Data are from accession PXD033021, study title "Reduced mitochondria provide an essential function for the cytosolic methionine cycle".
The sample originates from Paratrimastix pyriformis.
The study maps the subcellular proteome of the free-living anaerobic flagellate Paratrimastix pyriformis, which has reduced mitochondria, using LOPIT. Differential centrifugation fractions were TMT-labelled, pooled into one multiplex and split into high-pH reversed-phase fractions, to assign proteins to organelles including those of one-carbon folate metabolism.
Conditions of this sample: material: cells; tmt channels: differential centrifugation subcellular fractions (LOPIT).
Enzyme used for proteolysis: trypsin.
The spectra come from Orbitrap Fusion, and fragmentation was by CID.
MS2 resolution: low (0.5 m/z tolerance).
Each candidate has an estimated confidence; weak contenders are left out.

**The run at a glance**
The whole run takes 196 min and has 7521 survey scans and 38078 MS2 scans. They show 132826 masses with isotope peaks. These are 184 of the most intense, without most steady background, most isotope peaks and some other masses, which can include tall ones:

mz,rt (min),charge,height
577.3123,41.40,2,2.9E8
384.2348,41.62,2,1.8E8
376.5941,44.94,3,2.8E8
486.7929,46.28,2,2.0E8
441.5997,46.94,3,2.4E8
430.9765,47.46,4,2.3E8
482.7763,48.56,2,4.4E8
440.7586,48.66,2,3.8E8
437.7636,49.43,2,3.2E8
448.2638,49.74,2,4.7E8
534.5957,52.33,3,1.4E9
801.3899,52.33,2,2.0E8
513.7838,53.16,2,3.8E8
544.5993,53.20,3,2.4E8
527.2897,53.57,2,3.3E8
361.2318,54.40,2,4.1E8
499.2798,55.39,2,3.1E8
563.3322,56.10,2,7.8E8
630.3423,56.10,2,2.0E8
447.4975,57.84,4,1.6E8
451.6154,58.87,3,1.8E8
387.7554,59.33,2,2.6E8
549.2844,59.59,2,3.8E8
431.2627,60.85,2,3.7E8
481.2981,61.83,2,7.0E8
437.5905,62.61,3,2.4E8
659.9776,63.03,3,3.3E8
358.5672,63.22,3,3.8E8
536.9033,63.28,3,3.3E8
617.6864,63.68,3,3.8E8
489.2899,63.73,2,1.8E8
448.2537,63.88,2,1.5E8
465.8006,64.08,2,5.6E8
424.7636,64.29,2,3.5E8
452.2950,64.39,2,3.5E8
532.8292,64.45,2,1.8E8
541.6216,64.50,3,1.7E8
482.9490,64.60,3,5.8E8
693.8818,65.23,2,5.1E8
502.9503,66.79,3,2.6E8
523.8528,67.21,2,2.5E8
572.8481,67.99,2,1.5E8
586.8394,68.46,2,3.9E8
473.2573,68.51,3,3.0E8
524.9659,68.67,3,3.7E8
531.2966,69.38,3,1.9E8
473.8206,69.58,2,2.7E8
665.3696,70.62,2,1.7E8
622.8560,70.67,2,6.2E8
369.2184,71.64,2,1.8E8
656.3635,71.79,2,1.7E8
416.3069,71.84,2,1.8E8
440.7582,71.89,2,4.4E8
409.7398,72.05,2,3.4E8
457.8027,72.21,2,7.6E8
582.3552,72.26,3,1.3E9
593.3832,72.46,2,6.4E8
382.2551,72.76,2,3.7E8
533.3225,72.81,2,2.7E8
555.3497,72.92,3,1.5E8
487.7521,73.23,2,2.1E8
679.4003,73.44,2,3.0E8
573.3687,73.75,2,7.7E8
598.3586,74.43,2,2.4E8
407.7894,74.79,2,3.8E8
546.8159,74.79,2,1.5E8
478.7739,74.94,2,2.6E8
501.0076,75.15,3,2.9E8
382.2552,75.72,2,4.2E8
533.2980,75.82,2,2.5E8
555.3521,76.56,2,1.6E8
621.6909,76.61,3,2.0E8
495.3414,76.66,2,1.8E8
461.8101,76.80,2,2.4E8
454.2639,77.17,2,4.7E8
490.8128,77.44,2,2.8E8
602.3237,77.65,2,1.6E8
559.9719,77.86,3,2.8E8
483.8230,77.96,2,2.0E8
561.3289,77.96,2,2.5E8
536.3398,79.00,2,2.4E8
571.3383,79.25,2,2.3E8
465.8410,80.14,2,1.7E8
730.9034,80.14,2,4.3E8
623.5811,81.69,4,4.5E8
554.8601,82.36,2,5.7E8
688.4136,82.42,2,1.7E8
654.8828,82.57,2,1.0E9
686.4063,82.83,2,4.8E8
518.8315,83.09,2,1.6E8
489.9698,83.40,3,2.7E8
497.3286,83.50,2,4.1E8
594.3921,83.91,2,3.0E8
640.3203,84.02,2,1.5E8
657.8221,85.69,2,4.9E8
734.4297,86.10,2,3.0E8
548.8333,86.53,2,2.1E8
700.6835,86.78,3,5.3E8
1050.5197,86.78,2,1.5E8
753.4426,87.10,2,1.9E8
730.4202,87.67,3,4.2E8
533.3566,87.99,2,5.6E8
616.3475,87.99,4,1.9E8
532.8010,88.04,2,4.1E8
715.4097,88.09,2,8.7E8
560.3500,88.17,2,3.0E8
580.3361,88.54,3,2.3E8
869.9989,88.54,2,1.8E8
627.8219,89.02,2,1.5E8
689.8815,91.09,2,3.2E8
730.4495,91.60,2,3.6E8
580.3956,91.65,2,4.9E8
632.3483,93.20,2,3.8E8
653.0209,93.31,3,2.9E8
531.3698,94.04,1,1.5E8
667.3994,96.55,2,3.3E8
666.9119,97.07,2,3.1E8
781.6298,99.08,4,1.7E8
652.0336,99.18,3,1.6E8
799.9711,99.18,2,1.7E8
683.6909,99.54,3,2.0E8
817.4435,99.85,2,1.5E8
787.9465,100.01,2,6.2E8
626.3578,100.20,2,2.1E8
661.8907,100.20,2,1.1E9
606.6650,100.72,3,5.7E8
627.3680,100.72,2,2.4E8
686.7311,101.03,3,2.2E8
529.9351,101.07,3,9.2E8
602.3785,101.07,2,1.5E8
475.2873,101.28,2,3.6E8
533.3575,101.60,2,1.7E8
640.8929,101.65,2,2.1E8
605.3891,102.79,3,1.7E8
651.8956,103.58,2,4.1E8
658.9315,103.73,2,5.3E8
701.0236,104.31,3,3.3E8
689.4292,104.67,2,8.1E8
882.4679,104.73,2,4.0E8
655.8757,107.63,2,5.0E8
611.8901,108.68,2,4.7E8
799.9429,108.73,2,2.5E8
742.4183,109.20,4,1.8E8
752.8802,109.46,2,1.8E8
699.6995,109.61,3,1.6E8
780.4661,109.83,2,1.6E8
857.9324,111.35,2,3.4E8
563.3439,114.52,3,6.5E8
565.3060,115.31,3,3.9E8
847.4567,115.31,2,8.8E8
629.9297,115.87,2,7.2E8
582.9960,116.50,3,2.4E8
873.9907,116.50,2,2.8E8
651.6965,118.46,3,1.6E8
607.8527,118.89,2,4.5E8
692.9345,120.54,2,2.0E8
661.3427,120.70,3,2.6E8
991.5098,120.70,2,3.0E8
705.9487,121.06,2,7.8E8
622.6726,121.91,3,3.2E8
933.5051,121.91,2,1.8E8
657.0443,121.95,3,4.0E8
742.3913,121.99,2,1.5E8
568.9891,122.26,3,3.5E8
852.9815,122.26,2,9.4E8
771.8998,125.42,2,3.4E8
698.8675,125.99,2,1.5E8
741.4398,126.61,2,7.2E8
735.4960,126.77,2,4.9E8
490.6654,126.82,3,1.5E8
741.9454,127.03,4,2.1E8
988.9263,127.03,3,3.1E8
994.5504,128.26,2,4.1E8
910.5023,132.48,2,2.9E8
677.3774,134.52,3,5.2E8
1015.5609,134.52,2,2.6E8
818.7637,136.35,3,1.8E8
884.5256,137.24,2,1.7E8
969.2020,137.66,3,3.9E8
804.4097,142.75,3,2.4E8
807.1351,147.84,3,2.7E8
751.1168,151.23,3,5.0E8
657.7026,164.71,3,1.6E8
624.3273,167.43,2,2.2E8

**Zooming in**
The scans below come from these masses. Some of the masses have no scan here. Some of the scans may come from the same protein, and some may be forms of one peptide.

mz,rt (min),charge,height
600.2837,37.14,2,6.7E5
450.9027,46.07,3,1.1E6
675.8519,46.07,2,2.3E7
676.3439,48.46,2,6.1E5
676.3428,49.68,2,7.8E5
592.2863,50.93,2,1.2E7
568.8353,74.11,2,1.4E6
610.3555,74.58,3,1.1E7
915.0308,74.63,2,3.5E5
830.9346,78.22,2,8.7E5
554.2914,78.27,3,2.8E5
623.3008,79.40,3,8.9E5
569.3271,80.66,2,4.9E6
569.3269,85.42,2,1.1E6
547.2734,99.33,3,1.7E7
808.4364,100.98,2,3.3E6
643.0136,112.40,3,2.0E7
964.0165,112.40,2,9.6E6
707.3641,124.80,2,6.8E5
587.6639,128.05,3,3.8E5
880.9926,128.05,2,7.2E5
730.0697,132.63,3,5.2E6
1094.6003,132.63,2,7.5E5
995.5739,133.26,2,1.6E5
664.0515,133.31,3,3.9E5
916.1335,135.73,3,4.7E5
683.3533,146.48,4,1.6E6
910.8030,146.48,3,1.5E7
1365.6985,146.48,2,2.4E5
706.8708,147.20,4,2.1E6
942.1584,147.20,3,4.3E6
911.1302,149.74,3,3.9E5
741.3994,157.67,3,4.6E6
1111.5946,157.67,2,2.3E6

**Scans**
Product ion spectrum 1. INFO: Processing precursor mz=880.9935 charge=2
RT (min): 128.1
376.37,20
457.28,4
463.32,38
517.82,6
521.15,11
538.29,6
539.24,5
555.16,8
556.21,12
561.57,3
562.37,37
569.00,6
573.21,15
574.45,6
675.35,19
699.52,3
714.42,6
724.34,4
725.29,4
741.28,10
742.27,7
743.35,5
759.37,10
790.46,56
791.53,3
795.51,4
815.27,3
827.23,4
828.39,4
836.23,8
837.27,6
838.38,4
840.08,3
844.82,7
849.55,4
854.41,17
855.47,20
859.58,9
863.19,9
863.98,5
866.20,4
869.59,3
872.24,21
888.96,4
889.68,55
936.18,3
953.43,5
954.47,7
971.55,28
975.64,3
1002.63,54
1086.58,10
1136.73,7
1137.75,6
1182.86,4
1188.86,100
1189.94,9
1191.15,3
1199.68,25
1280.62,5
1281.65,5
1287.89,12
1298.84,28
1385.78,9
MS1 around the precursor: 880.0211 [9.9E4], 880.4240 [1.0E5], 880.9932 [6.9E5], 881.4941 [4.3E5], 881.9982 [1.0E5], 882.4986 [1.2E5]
Fragment matches:
- y1, 376.37
- y2, 463.32
- y3, 562.37
- y4, 675.35
- y5, 790.46
- y6, 889.68
- y7, 1002.63
- y8, 1188.86
- y9, 1287.89
- b6, 573.21
- b7, 759.37
- b9, 971.55
- b10, 1086.58
- b11, 1199.68
- b12, 1298.84
- b13, 1385.78
- b5-NH3, 457.28
- b6-H2O, 555.16
- b6-NH3, 556.21
- b7-H2O, 741.28
- b8-H2O, 854.41
- b8-NH3, 855.47
- b9-H2O, 953.43
- b9-NH3, 954.47
- b12-H2O, 1280.62
- b12-NH3, 1281.65
- prec-H2O^2, 872.24
- y5 iso1, 791.53
- y8 iso1, 1189.94
Ranked matches:
1) SGSNQVWIVDIVSK(+229.16) (99%)
From: Dipeptidyl-peptidase 4 (PAPYR_119, A0ABQ8UZB7)

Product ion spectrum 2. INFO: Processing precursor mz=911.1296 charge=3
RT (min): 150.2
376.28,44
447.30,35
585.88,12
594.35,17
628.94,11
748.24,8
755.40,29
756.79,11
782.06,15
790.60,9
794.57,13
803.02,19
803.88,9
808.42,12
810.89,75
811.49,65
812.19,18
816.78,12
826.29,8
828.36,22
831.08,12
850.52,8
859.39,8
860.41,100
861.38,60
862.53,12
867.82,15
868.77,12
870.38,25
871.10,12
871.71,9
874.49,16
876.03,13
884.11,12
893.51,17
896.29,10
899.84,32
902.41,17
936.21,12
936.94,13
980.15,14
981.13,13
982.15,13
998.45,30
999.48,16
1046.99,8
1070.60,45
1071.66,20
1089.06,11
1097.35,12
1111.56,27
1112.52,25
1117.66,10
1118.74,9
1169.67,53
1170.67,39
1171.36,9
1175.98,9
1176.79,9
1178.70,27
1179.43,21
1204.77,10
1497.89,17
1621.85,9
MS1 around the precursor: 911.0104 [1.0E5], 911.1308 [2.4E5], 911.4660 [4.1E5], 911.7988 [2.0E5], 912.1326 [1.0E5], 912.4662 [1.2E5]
Fragment matches:
- y1, 376.28
- y2, 447.30
- y3, 594.35
- y6, 998.45
- y7, 1111.56
- y11^2, 782.06
- y14^2, 936.94
- b6, 860.41
- b8, 1070.60
- b9, 1169.67
- b10^2, 628.94
- b13^2, 810.89
- b19^2, 1178.70
- b6 iso1, 861.38
- y6 iso1, 999.48
- b8 iso1, 1071.66
- b9 iso1, 1170.67
Ranked matches:
1) (+229.16)-AEEMGLPIVSSNYLQ(+0.98)DC(+57.02)FAK(+229.16) (25%)
2) something unlisted (75%)
From: BRCT domain-containing protein (PAPYR_8442, A0ABQ8UEP4), if the peptide is right

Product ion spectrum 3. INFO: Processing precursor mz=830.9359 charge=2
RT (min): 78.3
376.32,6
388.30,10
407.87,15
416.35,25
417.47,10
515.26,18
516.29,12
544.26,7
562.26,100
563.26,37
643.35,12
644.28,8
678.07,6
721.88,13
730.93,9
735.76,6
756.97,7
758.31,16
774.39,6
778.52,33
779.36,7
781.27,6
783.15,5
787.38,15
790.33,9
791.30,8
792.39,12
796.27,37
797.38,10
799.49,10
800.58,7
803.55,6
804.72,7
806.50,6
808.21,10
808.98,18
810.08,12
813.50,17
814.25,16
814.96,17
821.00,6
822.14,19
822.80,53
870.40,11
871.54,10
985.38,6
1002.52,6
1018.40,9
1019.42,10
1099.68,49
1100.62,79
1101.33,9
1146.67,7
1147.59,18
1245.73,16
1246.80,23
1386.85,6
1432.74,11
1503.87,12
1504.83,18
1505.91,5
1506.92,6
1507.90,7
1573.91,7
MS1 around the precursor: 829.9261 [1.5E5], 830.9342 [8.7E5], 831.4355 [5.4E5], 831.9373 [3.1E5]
Fragment matches:
- y5, 562.26
- y10, 1146.67
- y11, 1245.73
- b1, 416.35
- b2, 515.26
- b3, 643.35
- b7, 1099.68
- y7-NH3, 774.39
- a1, 388.30
- prec-H2O^2, 822.14
- y5 iso1, 563.26
Ranked matches:
1) (+229.16)-WVQNINDGTQTR (99%)
From: Dipeptidyl-peptidase 4 (PAPYR_119, A0ABQ8UZB7)

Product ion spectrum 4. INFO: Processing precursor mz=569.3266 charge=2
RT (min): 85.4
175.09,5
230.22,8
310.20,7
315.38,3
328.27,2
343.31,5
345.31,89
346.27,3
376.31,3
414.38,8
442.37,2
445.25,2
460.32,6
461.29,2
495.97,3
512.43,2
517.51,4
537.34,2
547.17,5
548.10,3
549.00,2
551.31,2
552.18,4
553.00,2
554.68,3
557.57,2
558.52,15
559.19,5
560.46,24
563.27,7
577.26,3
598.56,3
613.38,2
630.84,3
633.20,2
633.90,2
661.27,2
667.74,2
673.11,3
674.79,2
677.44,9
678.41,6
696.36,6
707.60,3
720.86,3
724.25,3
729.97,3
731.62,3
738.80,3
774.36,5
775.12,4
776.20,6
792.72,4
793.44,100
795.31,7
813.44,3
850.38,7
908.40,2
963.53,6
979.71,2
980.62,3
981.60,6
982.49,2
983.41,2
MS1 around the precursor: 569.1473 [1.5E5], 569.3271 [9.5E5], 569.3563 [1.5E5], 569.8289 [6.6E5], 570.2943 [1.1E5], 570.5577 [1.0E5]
Fragment matches:
- y1, 175.09
- y3, 345.31
- y4, 460.32
- y7, 795.31
- b1, 343.31
- b2, 414.38
- b3, 577.26
- b5, 793.44
- b6, 850.38
- b7, 963.53
- y3-NH3, 328.27
- a1, 315.38
- prec-H2O^2, 560.46
- y4 iso1, 461.29
Ranked matches:
1) (+229.16)-LAYTN(+0.98)GLR (99%)
From: Stress-induced-phosphoprotein 1 (PAPYR_2912, A0ABQ8UND4)

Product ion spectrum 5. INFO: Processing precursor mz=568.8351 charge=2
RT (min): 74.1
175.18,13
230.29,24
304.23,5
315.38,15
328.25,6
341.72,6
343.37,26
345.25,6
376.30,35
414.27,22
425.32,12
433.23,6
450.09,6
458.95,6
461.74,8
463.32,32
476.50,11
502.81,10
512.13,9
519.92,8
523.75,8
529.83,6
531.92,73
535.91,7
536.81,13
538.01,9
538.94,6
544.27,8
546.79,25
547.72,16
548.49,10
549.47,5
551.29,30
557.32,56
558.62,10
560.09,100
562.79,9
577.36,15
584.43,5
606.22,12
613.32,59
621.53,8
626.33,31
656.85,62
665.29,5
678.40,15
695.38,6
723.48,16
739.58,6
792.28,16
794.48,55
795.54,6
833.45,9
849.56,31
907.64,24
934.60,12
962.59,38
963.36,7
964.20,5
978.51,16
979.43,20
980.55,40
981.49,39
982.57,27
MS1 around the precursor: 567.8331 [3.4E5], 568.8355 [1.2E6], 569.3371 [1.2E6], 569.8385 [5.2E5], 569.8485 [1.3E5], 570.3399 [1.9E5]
Against scan 4, the neutral mass is about 0.98 Da lighter. Recurring here: scan 4's b1, b2, b3, y1 and y3.
Fragment matches:
- y1, 175.18
- y3, 345.25
- y4^2, 230.29
- y6, 723.48
- y7, 794.48
- b1, 343.37
- b2, 414.27
- b3, 577.36
- b4, 678.40
- b6, 849.56
- b7, 962.59
- y3-NH3, 328.25
- a1, 315.38
- a7, 934.60
- prec-H2O^2, 560.09
- y7 iso1, 795.54
Ranked matches:
1) (+229.16)-LAYTNGLR (99%)
From: Stress-induced-phosphoprotein 1 (PAPYR_2912, A0ABQ8UND4)

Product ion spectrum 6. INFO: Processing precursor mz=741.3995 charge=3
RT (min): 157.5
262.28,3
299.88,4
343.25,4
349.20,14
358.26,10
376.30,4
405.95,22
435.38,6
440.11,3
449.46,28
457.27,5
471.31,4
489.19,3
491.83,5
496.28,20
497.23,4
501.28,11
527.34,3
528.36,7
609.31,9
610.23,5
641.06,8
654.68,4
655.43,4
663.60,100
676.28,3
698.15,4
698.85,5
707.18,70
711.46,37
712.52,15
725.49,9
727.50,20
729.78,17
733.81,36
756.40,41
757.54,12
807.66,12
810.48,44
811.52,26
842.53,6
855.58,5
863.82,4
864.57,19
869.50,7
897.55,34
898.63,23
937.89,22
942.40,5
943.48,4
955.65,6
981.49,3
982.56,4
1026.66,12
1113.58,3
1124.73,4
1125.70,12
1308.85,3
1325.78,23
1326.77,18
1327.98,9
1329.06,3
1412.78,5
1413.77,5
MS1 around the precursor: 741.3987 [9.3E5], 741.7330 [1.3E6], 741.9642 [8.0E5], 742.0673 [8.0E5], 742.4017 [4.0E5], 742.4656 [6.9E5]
Fragment matches:
- y2, 262.28
- y3, 349.20
- y4, 496.28
- y5, 609.31
- y6, 756.40
- y7, 942.40
- y9, 1113.58
- y11^2, 663.60
- y12, 1412.78
- y12^2, 707.18
- b1, 343.25
- b3, 501.28
- b5, 711.46
- b6, 810.48
- b6^2, 405.95
- b7, 897.55
- b7^2, 449.46
- b11^2, 641.06
- b12^2, 733.81
- b13^2, 807.66
- b15^2, 937.89
- y4 iso1, 497.23
- y5 iso1, 610.23
- b5 iso1, 712.52
- y6 iso1, 757.54
- b6 iso1, 811.52
- b7 iso1, 898.63
- y12 iso1, 1413.77
Ranked matches:
1) (+229.16)-ITGPIVSPDGNWFLFSSR (99%)
From: Dipeptidyl-peptidase 4 (PAPYR_119, A0ABQ8UZB7)

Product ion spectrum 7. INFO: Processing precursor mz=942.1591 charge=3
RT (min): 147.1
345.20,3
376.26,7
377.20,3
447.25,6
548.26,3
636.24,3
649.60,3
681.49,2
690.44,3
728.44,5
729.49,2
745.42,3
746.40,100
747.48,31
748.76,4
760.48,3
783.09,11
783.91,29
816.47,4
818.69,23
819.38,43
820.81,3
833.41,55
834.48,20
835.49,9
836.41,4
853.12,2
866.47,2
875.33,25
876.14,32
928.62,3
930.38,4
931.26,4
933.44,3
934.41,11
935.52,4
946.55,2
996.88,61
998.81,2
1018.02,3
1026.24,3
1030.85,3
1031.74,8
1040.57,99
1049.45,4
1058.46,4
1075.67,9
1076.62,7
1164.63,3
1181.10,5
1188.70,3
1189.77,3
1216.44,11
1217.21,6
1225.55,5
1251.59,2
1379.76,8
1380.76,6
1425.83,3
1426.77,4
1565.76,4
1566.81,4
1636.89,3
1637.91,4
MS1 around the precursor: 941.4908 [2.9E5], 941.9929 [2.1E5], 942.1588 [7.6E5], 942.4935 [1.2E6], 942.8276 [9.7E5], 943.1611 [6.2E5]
Fragment matches:
- y1, 376.26
- y2, 447.25
- y3, 548.26
- y5, 746.40
- y6, 833.41
- y7, 946.55
- y8, 1075.67
- y9, 1188.70
- b3, 636.24
- b6, 934.41
- b7, 1049.45
- b8, 1164.63
- b9, 1251.59
- b10, 1379.76
- b10^2, 690.44
- b11, 1565.76
- b11^2, 783.09
- b12, 1636.89
- b12^2, 819.38
- b13^2, 875.33
- b15^2, 996.88
- y5-H2O, 728.44
- y6-NH3, 816.47
- y7-H2O, 928.62
- b13-H2O^2, 866.47
- y5 iso1, 747.48
- y6 iso1, 834.48
- b6 iso1, 935.52
- y8 iso1, 1076.62
- b10 iso1, 1380.76
- b11 iso1, 1566.81
- b12 iso1, 1637.91
Ranked matches:
1) (+229.16)-MFQQAVDDSQWAIELSPTTAK(+229.16) (99%)
From: Stress-induced-phosphoprotein 1 (PAPYR_2912, A0ABQ8UND4)

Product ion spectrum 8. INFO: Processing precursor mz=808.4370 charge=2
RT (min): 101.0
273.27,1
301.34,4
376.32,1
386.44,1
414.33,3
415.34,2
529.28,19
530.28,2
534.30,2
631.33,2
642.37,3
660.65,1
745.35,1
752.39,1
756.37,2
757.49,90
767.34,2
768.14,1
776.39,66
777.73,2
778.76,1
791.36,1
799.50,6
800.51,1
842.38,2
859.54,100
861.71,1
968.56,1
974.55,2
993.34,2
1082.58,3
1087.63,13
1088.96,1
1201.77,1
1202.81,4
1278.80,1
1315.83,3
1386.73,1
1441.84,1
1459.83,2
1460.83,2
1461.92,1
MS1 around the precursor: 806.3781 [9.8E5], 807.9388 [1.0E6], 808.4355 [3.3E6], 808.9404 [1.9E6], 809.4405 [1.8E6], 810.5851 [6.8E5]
Fragment matches:
- y4, 534.30
- y7, 859.54
- y9, 1087.63
- y10, 1202.81
- y11, 1315.83
- b1, 301.34
- b2, 414.33
- b3, 529.28
- b4, 642.37
- b5, 757.49
- b7, 968.56
- b8, 1082.58
- b10, 1278.80
- b11, 1441.84
- y5-NH3, 631.33
- prec-H2O^2, 799.50
- b3 iso1, 530.28
Ranked matches:
1) (+229.16)-AIDLDPNNPVYR (99%)
From: Stress-induced-phosphoprotein 1 (PAPYR_2912, A0ABQ8UND4)

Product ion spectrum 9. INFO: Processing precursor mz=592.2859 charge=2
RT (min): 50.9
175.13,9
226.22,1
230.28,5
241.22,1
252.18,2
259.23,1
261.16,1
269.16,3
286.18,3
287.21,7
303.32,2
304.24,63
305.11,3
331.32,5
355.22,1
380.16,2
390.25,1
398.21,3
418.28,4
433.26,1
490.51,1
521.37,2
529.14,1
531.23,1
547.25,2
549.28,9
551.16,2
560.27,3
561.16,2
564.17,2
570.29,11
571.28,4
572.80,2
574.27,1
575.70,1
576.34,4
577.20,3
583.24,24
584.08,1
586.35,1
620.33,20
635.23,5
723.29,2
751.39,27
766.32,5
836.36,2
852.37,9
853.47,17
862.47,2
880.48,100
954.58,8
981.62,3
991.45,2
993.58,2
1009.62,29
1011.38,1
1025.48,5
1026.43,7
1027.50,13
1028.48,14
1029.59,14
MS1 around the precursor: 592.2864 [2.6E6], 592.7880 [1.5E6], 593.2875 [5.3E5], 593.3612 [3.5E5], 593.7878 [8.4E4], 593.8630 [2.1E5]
Fragment matches:
- y1, 175.13
- y2, 304.24
- y3, 433.26
- y4, 564.17
- y5, 635.23
- y6, 766.32
- y7, 853.47
- b1, 331.32
- b2, 418.28
- b3, 549.28
- b4, 620.33
- b5, 751.39
- b6, 880.48
- b7, 1009.62
- y2-H2O, 286.18
- y2-NH3, 287.21
- a3, 521.37
- a6, 852.37
- prec-H2O^2, 583.24
Ranked matches:
1) (+229.16)-TSMAMEER (99%)
From: Stress-induced-phosphoprotein 1 (PAPYR_2912, A0ABQ8UND4)

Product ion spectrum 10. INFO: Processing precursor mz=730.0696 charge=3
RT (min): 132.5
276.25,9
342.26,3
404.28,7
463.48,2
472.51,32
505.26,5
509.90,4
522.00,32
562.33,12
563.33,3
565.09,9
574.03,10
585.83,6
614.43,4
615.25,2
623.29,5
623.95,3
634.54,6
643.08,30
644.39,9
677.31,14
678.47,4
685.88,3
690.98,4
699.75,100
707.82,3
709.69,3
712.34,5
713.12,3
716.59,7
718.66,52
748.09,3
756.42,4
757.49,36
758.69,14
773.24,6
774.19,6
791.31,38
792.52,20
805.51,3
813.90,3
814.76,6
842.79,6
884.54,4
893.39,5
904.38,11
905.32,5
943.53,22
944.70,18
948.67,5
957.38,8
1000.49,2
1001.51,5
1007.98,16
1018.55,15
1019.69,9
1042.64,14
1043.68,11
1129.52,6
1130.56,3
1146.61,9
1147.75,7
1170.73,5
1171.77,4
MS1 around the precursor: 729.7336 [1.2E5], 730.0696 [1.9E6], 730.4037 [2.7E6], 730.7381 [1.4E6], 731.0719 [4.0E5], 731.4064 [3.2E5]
Relative to scan 3, the neutral mass is about 527.33 Da heavier. The peaks in common include that scan's y5 and y10. Moved by the same mass: scan 3's b1 to 943.53 (b6 here), b2 to 1042.64 (b7 here), b3 to 1170.73 (b8 here).
Fragment matches:
- y2, 276.25
- y3, 404.28
- y4, 505.26
- y5, 562.33
- y6, 677.31
- y7, 791.31
- y8, 904.38
- y9, 1018.55
- y9^2, 509.90
- y10, 1146.61
- y10^2, 574.03
- y11^2, 623.29
- y12^2, 716.59
- b4, 644.39
- b5, 757.49
- b6, 943.53
- b6^2, 472.51
- b7, 1042.64
- b7^2, 522.00
- b8, 1170.73
- b8^2, 585.83
- b9^2, 643.08
- b10^2, 699.75
- b11^2, 756.42
- b12^2, 813.90
- b16^2, 1007.98
- y9-H2O, 1000.49
- y10-NH3, 1129.52
- y5 iso1, 563.33
- y6 iso1, 678.47
- b5 iso1, 758.69
- y8 iso1, 905.32
- y9 iso1, 1019.69
- b7 iso1, 1043.68
- y10-NH3 iso1, 1130.56
- y10 iso1, 1147.75
- b8 iso1, 1171.77
Ranked matches:
1) (+229.16)-VTTLLWVQNINDGTQTR (99%)
From: Dipeptidyl-peptidase 4 (PAPYR_119, A0ABQ8UZB7)

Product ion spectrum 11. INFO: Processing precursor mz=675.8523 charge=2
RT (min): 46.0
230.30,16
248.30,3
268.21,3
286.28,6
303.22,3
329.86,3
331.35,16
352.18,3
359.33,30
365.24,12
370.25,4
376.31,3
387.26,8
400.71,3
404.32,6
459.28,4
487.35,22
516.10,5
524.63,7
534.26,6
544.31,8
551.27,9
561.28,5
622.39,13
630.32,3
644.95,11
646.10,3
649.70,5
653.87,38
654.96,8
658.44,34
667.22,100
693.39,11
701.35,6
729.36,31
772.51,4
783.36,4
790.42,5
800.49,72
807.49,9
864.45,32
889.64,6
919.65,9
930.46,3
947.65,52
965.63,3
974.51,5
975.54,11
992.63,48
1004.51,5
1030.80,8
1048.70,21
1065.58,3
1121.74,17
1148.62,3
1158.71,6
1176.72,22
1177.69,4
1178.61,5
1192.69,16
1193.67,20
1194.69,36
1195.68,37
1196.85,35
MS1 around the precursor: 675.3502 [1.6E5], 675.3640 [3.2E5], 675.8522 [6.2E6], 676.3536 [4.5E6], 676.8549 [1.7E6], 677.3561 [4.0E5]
Fragment matches:
- y2, 303.22
- y3, 404.32
- y4, 551.27
- y5, 622.39
- y6, 693.39
- y7, 807.49
- y8, 864.45
- y9, 992.63
- b1, 359.33
- b2, 487.35
- b3, 544.31
- b4, 658.44
- b5, 729.36
- b6, 800.49
- b7, 947.65
- b8, 1048.70
- b9, 1176.72
- y2-NH3, 286.28
- y3-NH3, 387.26
- y4-NH3, 534.26
- y7-NH3, 790.42
- y9-H2O, 974.51
- y9-NH3, 975.54
- b6-NH3, 783.36
- b7-NH3, 930.46
- b9-H2O, 1158.71
- a1, 331.35
- a2, 459.28
- a4, 630.32
- a6, 772.51
- a7, 919.65
- prec-H2O^2, 667.22
- b9 iso1, 1177.69
Ranked matches:
1) (+229.16)-EQGNAAFTQR (99%)
From: Stress-induced-phosphoprotein 1 (PAPYR_2912, A0ABQ8UND4)

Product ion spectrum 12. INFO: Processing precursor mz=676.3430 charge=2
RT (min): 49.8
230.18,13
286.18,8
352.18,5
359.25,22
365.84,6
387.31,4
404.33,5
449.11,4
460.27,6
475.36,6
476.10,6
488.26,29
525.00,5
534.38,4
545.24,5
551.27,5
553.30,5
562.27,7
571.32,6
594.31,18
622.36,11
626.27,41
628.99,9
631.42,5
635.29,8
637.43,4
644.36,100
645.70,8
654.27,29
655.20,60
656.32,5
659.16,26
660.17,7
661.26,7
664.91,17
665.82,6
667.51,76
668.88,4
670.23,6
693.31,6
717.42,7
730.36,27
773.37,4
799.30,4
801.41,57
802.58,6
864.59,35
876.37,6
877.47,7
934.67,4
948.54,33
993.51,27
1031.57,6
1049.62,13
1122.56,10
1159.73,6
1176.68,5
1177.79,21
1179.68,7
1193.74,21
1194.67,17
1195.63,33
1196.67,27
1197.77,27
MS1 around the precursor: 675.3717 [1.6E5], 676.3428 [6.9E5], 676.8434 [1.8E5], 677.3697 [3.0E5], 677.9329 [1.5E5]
Compared with scan 11, this peptide measures about 0.98 Da heavier. Recurring here: that scan's b1, y4, y5, y6 and y8.
Fragment matches:
- y4, 551.27
- y5, 622.36
- y6, 693.31
- y8, 864.59
- y9, 993.51
- b1, 359.25
- b2, 488.26
- b3, 545.24
- b4, 659.16
- b5, 730.36
- b6, 801.41
- b7, 948.54
- b8, 1049.62
- b9, 1177.79
- y2-NH3, 286.18
- y3-NH3, 387.31
- y4-NH3, 534.38
- b8-H2O, 1031.57
- b9-H2O, 1159.73
- a2, 460.27
- a4, 631.42
- prec-H2O^2, 667.51
- b4 iso1, 660.17
- b6 iso1, 802.58
Ranked matches:
1) (+229.16)-EQ(+0.98)GNAAFTQR (99%)
From: Stress-induced-phosphoprotein 1 (PAPYR_2912, A0ABQ8UND4)

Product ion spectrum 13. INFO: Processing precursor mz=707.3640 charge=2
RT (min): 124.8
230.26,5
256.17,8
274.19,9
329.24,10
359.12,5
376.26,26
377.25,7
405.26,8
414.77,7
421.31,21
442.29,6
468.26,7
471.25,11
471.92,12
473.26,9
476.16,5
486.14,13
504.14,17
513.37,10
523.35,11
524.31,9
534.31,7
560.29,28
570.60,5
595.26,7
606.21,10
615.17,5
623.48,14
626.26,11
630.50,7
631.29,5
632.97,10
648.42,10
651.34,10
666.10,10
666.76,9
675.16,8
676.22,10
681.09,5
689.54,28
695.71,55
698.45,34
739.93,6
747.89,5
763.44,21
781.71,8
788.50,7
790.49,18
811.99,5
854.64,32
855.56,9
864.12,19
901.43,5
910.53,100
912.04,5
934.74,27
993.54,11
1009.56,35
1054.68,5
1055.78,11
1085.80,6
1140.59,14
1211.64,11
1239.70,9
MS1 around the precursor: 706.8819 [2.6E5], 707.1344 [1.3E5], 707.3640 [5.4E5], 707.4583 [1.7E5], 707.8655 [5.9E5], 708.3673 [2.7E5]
Fragment matches:
- y3, 421.31
- y4, 534.31
- y5, 648.42
- y6, 763.44
- y7, 910.53
- y8, 1009.56
- y10, 1211.64
- b4, 405.26
- b5, 504.14
- b6, 651.34
- b9, 993.54
- b11, 1239.70
- y5-H2O, 630.50
- a5, 476.16
- b3 or y2, 274.19
- y9 or b10, 1140.59
- prec-H2O^2, 698.45
Ranked matches:
1) TTAMVFDNLFVR (99%)
From: Dipeptidyl-peptidase 4 (PAPYR_119, A0ABQ8UZB7)

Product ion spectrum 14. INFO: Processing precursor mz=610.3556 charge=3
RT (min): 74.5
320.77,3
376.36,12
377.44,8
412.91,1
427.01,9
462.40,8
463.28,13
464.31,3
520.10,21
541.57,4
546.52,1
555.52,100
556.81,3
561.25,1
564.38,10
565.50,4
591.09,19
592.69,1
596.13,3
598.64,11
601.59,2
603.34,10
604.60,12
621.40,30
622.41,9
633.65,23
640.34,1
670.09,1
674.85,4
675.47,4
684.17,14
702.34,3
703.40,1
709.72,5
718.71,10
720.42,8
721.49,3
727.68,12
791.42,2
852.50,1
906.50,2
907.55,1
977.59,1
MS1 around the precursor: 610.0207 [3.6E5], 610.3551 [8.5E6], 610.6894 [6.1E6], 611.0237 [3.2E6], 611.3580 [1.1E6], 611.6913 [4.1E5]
Fragment matches:
- y1, 376.36
- y2, 463.28
- y3, 564.38
- y4, 621.40
- y5, 720.42
- y7, 906.50
- y8, 977.59
- b4, 640.34
- b4^2, 320.77
- b6, 852.50
- b6^2, 427.01
- b7^2, 462.40
- b8^2, 520.10
- b9^2, 555.52
- b11^2, 633.65
- b12^2, 684.17
- b13^2, 727.68
- y4-H2O, 603.34
- b12-H2O^2, 674.85
- b13-H2O^2, 718.71
- y2 iso1, 464.31
- y3 iso1, 565.50
- y5 iso1, 721.49
- y7 iso1, 907.55
Ranked matches:
1) (+229.16)-ATTHLVADAVGTSK(+229.16) (99%)
From: BRCT domain-containing protein (PAPYR_8442, A0ABQ8UEP4)

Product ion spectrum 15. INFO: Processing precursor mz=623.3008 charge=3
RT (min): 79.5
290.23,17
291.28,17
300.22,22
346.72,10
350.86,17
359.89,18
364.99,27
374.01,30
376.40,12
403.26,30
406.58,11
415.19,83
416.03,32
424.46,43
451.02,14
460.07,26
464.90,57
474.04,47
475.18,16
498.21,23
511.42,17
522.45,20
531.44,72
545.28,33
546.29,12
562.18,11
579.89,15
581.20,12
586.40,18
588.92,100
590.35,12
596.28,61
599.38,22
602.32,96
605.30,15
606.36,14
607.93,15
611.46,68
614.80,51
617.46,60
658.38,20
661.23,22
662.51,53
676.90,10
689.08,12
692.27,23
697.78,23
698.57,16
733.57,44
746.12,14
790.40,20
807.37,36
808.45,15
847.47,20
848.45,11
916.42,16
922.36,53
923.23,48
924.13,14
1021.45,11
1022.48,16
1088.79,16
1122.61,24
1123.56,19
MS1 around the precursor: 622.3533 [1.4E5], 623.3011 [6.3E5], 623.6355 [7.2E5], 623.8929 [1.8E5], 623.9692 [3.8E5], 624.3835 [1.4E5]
Fragment matches:
- y2, 290.23
- y3, 403.26
- y5, 545.28
- y6, 692.27
- y6^2, 346.72
- y7, 807.37
- y8, 922.36
- y9, 1021.45
- y9^2, 511.42
- y10, 1122.61
- b2, 498.21
- b3, 599.38
- b3^2, 300.22
- b4^2, 374.01
- b5^2, 424.46
- b7^2, 531.44
- b8^2, 588.92
- b9^2, 662.51
- b10^2, 697.78
- b11^2, 733.57
- y12-H2O^2, 676.90
- b7-H2O^2, 522.45
- b8-H2O^2, 579.89
- b5 or b13^2, 847.47
- prec-H2O^3, 617.46
- y5 iso1, 546.29
- y7 iso1, 808.45
- y10 iso1, 1123.56
Ranked matches:
1) (+229.16)-MHTFTVDDM(+15.99)AAIDR (99%)
From: Dipeptidyl-peptidase 4 (PAPYR_119, A0ABQ8UZB7)

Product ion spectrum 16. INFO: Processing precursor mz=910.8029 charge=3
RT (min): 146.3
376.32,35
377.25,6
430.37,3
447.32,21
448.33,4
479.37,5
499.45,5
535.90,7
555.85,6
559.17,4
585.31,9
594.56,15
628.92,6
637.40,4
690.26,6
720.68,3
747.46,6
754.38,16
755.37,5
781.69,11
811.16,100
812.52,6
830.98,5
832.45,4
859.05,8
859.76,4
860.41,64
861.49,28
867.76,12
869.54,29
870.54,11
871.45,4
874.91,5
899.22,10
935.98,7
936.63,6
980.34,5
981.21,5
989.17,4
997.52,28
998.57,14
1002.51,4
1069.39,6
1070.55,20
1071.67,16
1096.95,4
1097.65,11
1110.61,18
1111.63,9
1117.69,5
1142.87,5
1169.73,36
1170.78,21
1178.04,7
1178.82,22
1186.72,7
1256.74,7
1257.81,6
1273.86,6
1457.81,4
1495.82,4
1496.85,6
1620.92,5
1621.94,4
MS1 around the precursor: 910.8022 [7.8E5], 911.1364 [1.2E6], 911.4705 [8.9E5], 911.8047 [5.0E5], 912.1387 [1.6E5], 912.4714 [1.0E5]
Fragment matches:
- y1, 376.32
- y2, 447.32
- y3, 594.56
- y4, 754.38
- y5, 869.54
- y6, 997.52
- y6^2, 499.45
- y7, 1110.61
- y7^2, 555.85
- y8, 1273.86
- y8^2, 637.40
- y11^2, 781.69
- y12^2, 830.98
- y14^2, 935.98
- b3, 559.17
- b4, 690.26
- b5, 747.46
- b6, 860.41
- b8, 1070.55
- b9, 1169.73
- b9^2, 585.31
- b10, 1256.74
- b10^2, 628.92
- b12, 1457.81
- b13, 1620.92
- b13^2, 811.16
- b14^2, 867.76
- b16^2, 989.17
- b19^2, 1178.04
- a6, 832.45
- y1 iso1, 377.25
- y2 iso1, 448.33
- y4 iso1, 755.37
- b6 iso1, 861.49
- y5 iso1, 870.54
- y6 iso1, 998.57
- b8 iso1, 1071.67
- y7 iso1, 1111.63
- b9 iso1, 1170.78
- b10 iso1, 1257.81
- b13 iso1, 1621.94
Ranked matches:
1) (+229.16)-AEEMGLPIVSSNYLQDC(+57.02)FAK(+229.16) (99%)
From: BRCT domain-containing protein (PAPYR_8442, A0ABQ8UEP4)

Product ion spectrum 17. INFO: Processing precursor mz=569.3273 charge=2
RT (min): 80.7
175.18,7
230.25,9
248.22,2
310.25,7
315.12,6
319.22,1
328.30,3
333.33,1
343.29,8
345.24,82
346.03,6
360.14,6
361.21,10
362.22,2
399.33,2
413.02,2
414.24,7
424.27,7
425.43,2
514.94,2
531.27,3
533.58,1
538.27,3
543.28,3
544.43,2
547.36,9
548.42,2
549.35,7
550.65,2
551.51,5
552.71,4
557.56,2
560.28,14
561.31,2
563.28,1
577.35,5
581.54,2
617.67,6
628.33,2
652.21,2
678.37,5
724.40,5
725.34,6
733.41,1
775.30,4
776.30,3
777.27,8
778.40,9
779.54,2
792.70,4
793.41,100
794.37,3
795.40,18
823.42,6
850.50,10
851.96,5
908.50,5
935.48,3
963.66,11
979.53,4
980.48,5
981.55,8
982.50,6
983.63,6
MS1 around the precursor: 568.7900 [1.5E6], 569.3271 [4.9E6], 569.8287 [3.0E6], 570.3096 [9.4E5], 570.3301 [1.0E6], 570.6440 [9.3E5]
Same precursor as scan 4, but 5 min earlier. The peaks in common include that scan's b2, b3, b5, b6, b7, y1, y3 and y7.
Fragment matches:
- y1, 175.18
- y3, 345.24
- y6, 724.40
- y7, 795.40
- b1, 343.29
- b2, 414.24
- b3, 577.35
- b4, 678.37
- b5, 793.41
- b6, 850.50
- b7, 963.66
- y3-NH3, 328.30
- y5-H2O, 543.28
- y7-NH3, 778.40
- a3, 549.35
- prec-H2O^2, 560.28
- y7-NH3 iso1, 779.54
- b5 iso1, 794.37
Ranked matches:
1) (+229.16)-LAYTN(+0.98)GLR (99%)
From: Stress-induced-phosphoprotein 1 (PAPYR_2912, A0ABQ8UND4)

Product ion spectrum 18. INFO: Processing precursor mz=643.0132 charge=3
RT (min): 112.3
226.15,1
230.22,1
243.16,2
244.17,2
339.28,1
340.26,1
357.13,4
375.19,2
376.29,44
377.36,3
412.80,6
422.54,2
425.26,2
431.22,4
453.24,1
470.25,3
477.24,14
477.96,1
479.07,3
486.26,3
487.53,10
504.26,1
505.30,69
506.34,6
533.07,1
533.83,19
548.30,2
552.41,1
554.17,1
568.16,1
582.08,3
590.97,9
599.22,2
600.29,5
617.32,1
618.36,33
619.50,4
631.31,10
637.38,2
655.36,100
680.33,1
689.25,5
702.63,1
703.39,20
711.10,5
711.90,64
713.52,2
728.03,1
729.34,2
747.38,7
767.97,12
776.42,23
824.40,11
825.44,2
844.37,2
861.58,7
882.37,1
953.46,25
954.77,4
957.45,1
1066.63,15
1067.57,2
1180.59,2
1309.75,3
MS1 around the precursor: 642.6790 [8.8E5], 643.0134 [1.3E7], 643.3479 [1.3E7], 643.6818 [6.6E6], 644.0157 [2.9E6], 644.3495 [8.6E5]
Fragment matches:
- y1, 376.29
- y2, 505.30
- y3, 618.36
- y4, 747.38
- y5, 861.58
- y5^2, 431.22
- y6^2, 487.53
- b3, 548.30
- b5, 824.40
- b6, 953.46
- b6^2, 477.24
- b7, 1066.63
- b7^2, 533.83
- b8, 1180.59
- b8^2, 590.97
- b9, 1309.75
- b9^2, 655.36
- b10^2, 711.90
- b11^2, 776.42
- y4-H2O, 729.34
- y5-NH3, 844.37
- y1 iso1, 377.36
- y2 iso1, 506.34
- y3 iso1, 619.50
- b5 iso1, 825.44
- b7 iso1, 1067.57
Ranked matches:
1) (+229.16)-SAC(+57.02)YLELNELEK(+229.16) (99%)
From: Stress-induced-phosphoprotein 1 (PAPYR_2912, A0ABQ8UND4)

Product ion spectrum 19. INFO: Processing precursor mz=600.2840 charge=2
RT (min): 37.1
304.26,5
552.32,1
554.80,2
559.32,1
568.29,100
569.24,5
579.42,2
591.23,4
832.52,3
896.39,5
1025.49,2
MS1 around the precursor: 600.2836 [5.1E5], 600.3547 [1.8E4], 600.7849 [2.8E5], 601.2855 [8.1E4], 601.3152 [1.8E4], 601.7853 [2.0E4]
Compared with scan 9, the neutral mass is about 16.00 Da heavier. Recurring here: that scan's y2. Moved by the same mass: that scan's b6 to 896.39, b7 to 1025.49.
Fragment matches:
- y2, 304.26
- b6, 896.39
- b7, 1025.49
- prec-H2O^2, 591.23
Ranked matches:
1) (+229.16)-TSM(+15.99)AMEER (60%)
2) (+229.16)-TSMAM(+15.99)EER (30%)
Positional isomers that this scan does not fully resolve.
From: Stress-induced-phosphoprotein 1 (PAPYR_2912, A0ABQ8UND4)

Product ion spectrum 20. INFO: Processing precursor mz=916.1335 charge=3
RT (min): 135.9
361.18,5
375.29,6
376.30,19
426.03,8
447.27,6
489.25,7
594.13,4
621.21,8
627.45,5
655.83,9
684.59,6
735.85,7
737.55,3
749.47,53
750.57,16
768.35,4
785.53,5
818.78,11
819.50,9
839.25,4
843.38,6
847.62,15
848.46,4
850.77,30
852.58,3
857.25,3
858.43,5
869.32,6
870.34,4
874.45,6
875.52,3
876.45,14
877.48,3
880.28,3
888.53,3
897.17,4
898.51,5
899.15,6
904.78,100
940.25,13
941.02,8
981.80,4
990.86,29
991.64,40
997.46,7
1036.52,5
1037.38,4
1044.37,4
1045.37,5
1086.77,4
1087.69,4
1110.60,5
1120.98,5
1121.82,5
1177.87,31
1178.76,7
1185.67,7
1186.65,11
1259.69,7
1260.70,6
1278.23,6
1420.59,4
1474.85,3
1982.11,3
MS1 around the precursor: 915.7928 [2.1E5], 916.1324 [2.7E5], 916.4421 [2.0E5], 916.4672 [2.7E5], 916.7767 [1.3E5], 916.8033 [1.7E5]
Compared with scan 16, this peptide measures about 15.99 Da heavier. The peaks in common include scan 16's y1, y2, y5, y6 and y7. Shifted by that mass, divided by the ion's charge: that scan's b6 to 876.45, b8 to 1086.77, b9 to 1185.67, b13^2 to 818.78.
Fragment matches:
- y1, 376.30
- y2, 447.27
- y5, 869.32
- y6, 997.46
- y7, 1110.60
- y10, 1474.85
- b6, 876.45
- b8, 1086.77
- b9, 1185.67
- b13^2, 818.78
- b6-H2O, 858.43
- y5 iso1, 870.34
- b6 iso1, 877.48
Ranked matches:
1) (+229.16)-AEEM(+15.99)GLPIVSSNYLQDC(+57.02)FAK(+229.16) (90%)
From: BRCT domain-containing protein (PAPYR_8442, A0ABQ8UEP4)

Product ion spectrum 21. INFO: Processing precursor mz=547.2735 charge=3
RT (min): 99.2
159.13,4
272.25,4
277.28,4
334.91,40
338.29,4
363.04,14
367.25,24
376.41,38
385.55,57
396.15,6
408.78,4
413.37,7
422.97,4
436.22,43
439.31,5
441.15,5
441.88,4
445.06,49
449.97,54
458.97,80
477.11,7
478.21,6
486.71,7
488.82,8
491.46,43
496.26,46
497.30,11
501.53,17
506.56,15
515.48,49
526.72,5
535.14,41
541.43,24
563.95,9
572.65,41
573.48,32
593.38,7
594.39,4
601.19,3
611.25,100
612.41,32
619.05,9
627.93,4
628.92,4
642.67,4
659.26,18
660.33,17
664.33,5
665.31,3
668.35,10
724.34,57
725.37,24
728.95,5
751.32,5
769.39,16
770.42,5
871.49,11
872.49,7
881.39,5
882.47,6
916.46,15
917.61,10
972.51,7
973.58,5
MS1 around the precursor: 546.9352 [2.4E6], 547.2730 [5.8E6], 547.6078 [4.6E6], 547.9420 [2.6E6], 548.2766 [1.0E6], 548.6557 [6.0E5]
Fragment matches:
- y2, 338.29
- y3, 439.31
- y4, 496.26
- y5, 611.25
- y6, 724.34
- y6^2, 363.04
- y7, 871.49
- y7^2, 436.22
- y8, 972.51
- y8^2, 486.71
- b1, 367.25
- b2^2, 277.28
- b3, 668.35
- b3^2, 334.91
- b4, 769.39
- b5, 916.46
- b5^2, 458.97
- b6^2, 515.48
- b7^2, 572.65
- b4-H2O, 751.32
- b5-H2O^2, 449.97
- b6-H2O^2, 506.56
- b7-H2O^2, 563.95
- prec-H2O^3, 541.43
- imm(W), 159.13
- y4 iso1, 497.30
- y5 iso1, 612.41
- y6 iso1, 725.37
- b4 iso1, 770.42
- y7 iso1, 872.49
- b5 iso1, 917.61
- y8 iso1, 973.58
Ranked matches:
1) (+229.16)-HWDTFLDGTYR (99%)
From: Dipeptidyl-peptidase 4 (PAPYR_119, A0ABQ8UZB7)

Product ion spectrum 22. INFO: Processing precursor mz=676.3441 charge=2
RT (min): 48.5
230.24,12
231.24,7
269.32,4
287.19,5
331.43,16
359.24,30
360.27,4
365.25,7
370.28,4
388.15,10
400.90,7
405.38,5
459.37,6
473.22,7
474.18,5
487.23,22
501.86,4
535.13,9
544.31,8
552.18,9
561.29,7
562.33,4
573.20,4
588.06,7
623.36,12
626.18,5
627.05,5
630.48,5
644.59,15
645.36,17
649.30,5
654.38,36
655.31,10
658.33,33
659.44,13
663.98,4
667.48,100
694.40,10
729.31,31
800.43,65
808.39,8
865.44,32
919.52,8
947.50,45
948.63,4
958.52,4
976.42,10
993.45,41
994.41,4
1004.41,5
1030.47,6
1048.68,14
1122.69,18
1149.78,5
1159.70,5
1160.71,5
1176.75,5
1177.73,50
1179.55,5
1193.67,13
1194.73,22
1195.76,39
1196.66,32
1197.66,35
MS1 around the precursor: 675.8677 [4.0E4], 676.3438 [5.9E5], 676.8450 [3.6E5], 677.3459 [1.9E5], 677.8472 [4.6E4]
Same precursor as scan 12. A modification may sit on another residue here, which would move the fragments between the two sites. Recurring here: scan 12's b1, b9 and y9.
Fragment matches:
- y3, 405.38
- y4, 552.18
- y5, 623.36
- y6, 694.40
- y7, 808.39
- y8, 865.44
- y9, 993.45
- b1, 359.24
- b2, 487.23
- b3, 544.31
- b4, 658.33
- b5, 729.31
- b6, 800.43
- b7, 947.50
- b8, 1048.68
- b9, 1177.73
- y2-NH3, 287.19
- y3-NH3, 388.15
- y9-NH3, 976.42
- b8-H2O, 1030.47
- b9-H2O, 1159.70
- a2, 459.37
- a4, 630.48
- a7, 919.52
- prec-H2O^2, 667.48
- b1 iso1, 360.27
- b4 iso1, 659.44
- b7 iso1, 948.63
- y9 iso1, 994.41
Ranked matches:
1) (+229.16)-EQGNAAFTQ(+0.98)R (99%)
From: Stress-induced-phosphoprotein 1 (PAPYR_2912, A0ABQ8UND4)

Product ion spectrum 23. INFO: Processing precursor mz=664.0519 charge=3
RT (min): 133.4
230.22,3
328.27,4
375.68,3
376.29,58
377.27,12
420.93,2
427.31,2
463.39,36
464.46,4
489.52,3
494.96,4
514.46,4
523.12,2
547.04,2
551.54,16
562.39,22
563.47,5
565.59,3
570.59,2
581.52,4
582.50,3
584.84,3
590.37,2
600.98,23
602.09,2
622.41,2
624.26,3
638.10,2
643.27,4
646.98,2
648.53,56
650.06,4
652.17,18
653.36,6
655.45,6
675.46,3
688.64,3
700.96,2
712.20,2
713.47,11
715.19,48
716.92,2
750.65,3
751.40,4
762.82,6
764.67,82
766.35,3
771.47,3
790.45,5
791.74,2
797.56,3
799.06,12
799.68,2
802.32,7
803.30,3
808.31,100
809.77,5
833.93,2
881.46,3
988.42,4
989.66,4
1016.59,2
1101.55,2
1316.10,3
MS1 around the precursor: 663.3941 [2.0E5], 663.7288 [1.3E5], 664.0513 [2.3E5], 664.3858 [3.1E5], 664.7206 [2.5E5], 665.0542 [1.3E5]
Compared with scan 1, this peptide measures about 229.16 Da heavier. The peaks in common include scan 1's y1, y2, y3, y4 and y5. Shifted by that mass: scan 1's b6 to 802.32, b7 to 988.42.
Fragment matches:
- y1, 376.29
- y2, 463.39
- y3, 562.39
- y4, 675.46
- y5, 790.45
- b6, 802.32
- b7, 988.42
- b8, 1101.55
- b8^2, 551.54
- b9^2, 600.98
- b11^2, 715.19
- b12^2, 764.67
- b13^2, 808.31
- b13-H2O^2, 799.06
- y1 iso1, 377.27
- y2 iso1, 464.46
- y3 iso1, 563.47
- b6 iso1, 803.30
Ranked matches:
1) (+229.16)-SGSNQVWIVDIVSK(+229.16) (99%)
From: Dipeptidyl-peptidase 4 (PAPYR_119, A0ABQ8UZB7)

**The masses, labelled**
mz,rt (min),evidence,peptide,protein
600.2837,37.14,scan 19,(+229.16)-TSM(+15.99)AMEER (site uncertain),Stress-induced-phosphoprotein 1 (A0ABQ8UND4)
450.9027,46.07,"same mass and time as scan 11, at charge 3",(+229.16)-EQGNAAFTQR,Stress-induced-phosphoprotein 1 (A0ABQ8UND4)
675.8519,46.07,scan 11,(+229.16)-EQGNAAFTQR,Stress-induced-phosphoprotein 1 (A0ABQ8UND4)
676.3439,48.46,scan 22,(+229.16)-EQGNAAFTQ(+0.98)R,Stress-induced-phosphoprotein 1 (A0ABQ8UND4)
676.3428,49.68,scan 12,(+229.16)-EQ(+0.98)GNAAFTQR,Stress-induced-phosphoprotein 1 (A0ABQ8UND4)
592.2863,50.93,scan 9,(+229.16)-TSMAMEER,Stress-induced-phosphoprotein 1 (A0ABQ8UND4)
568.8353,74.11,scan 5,(+229.16)-LAYTNGLR,Stress-induced-phosphoprotein 1 (A0ABQ8UND4)
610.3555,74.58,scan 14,(+229.16)-ATTHLVADAVGTSK(+229.16),BRCT domain-containing protein (A0ABQ8UEP4)
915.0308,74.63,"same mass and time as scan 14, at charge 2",(+229.16)-ATTHLVADAVGTSK(+229.16),BRCT domain-containing protein (A0ABQ8UEP4)
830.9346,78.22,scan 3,(+229.16)-WVQNINDGTQTR,Dipeptidyl-peptidase 4 (A0ABQ8UZB7)
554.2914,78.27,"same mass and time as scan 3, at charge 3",(+229.16)-WVQNINDGTQTR,Dipeptidyl-peptidase 4 (A0ABQ8UZB7)
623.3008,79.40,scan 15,(+229.16)-MHTFTVDDM(+15.99)AAIDR,Dipeptidyl-peptidase 4 (A0ABQ8UZB7)
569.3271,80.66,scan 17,(+229.16)-LAYTN(+0.98)GLR,Stress-induced-phosphoprotein 1 (A0ABQ8UND4)
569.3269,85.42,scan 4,(+229.16)-LAYTN(+0.98)GLR,Stress-induced-phosphoprotein 1 (A0ABQ8UND4)
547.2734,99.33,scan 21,(+229.16)-HWDTFLDGTYR,Dipeptidyl-peptidase 4 (A0ABQ8UZB7)
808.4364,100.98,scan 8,(+229.16)-AIDLDPNNPVYR,Stress-induced-phosphoprotein 1 (A0ABQ8UND4)
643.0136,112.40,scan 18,(+229.16)-SAC(+57.02)YLELNELEK(+229.16),Stress-induced-phosphoprotein 1 (A0ABQ8UND4)
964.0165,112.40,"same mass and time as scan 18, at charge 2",(+229.16)-SAC(+57.02)YLELNELEK(+229.16),Stress-induced-phosphoprotein 1 (A0ABQ8UND4)
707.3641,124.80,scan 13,TTAMVFDNLFVR,Dipeptidyl-peptidase 4 (A0ABQ8UZB7)
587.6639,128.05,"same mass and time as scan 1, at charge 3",SGSNQVWIVDIVSK(+229.16),Dipeptidyl-peptidase 4 (A0ABQ8UZB7)
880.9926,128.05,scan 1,SGSNQVWIVDIVSK(+229.16),Dipeptidyl-peptidase 4 (A0ABQ8UZB7)
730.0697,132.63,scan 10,(+229.16)-VTTLLWVQNINDGTQTR,Dipeptidyl-peptidase 4 (A0ABQ8UZB7)
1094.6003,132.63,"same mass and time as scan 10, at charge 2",(+229.16)-VTTLLWVQNINDGTQTR,Dipeptidyl-peptidase 4 (A0ABQ8UZB7)
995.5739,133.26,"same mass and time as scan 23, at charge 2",(+229.16)-SGSNQVWIVDIVSK(+229.16),Dipeptidyl-peptidase 4 (A0ABQ8UZB7)
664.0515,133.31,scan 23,(+229.16)-SGSNQVWIVDIVSK(+229.16),Dipeptidyl-peptidase 4 (A0ABQ8UZB7)
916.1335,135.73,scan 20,(+229.16)-AEEM(+15.99)GLPIVSSNYLQDC(+57.02)FAK(+229.16),BRCT domain-containing protein (A0ABQ8UEP4)
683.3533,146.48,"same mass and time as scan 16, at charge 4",(+229.16)-AEEMGLPIVSSNYLQDC(+57.02)FAK(+229.16),BRCT domain-containing protein (A0ABQ8UEP4)
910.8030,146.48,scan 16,(+229.16)-AEEMGLPIVSSNYLQDC(+57.02)FAK(+229.16),BRCT domain-containing protein (A0ABQ8UEP4)
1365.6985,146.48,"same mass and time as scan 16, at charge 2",(+229.16)-AEEMGLPIVSSNYLQDC(+57.02)FAK(+229.16),BRCT domain-containing protein (A0ABQ8UEP4)
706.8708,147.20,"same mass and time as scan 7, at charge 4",(+229.16)-MFQQAVDDSQWAIELSPTTAK(+229.16),Stress-induced-phosphoprotein 1 (A0ABQ8UND4)
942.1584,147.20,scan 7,(+229.16)-MFQQAVDDSQWAIELSPTTAK(+229.16),Stress-induced-phosphoprotein 1 (A0ABQ8UND4)
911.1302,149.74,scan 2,(+229.16)-AEEMGLPIVSSNYLQ(+0.98)DC(+57.02)FAK(+229.16) (only a guess),"BRCT domain-containing protein (A0ABQ8UEP4), if the peptide is right"
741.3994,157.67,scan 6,(+229.16)-ITGPIVSPDGNWFLFSSR,Dipeptidyl-peptidase 4 (A0ABQ8UZB7)
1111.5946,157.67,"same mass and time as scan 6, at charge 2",(+229.16)-ITGPIVSPDGNWFLFSSR,Dipeptidyl-peptidase 4 (A0ABQ8UZB7)

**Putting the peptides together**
- Scans 1, 3, 6, 10, 13, 15, 21 and 23: 7 peptides of Dipeptidyl-peptidase 4 (PAPYR_119, A0ABQ8UZB7). These scans cover residues 18-49, 58-74, 102-115 and 166-188 of its 741 residues.
- Scans 4, 5, 7, 8, 9, 11, 12, 17, 18, 19 and 22: 6 peptides of Stress-induced-phosphoprotein 1 (PAPYR_2912, A0ABQ8UND4). These scans cover residues 37-48, 60-80, 100-107, 130-137, 146-155 and 182-193 of its 261 residues.
- Scans 14, 16 and 20: 2 peptides of BRCT domain-containing protein (PAPYR_8442, A0ABQ8UEP4). These scans cover residues 26-39 and 43-62 of its 222 residues. Scan 2 may belong here too.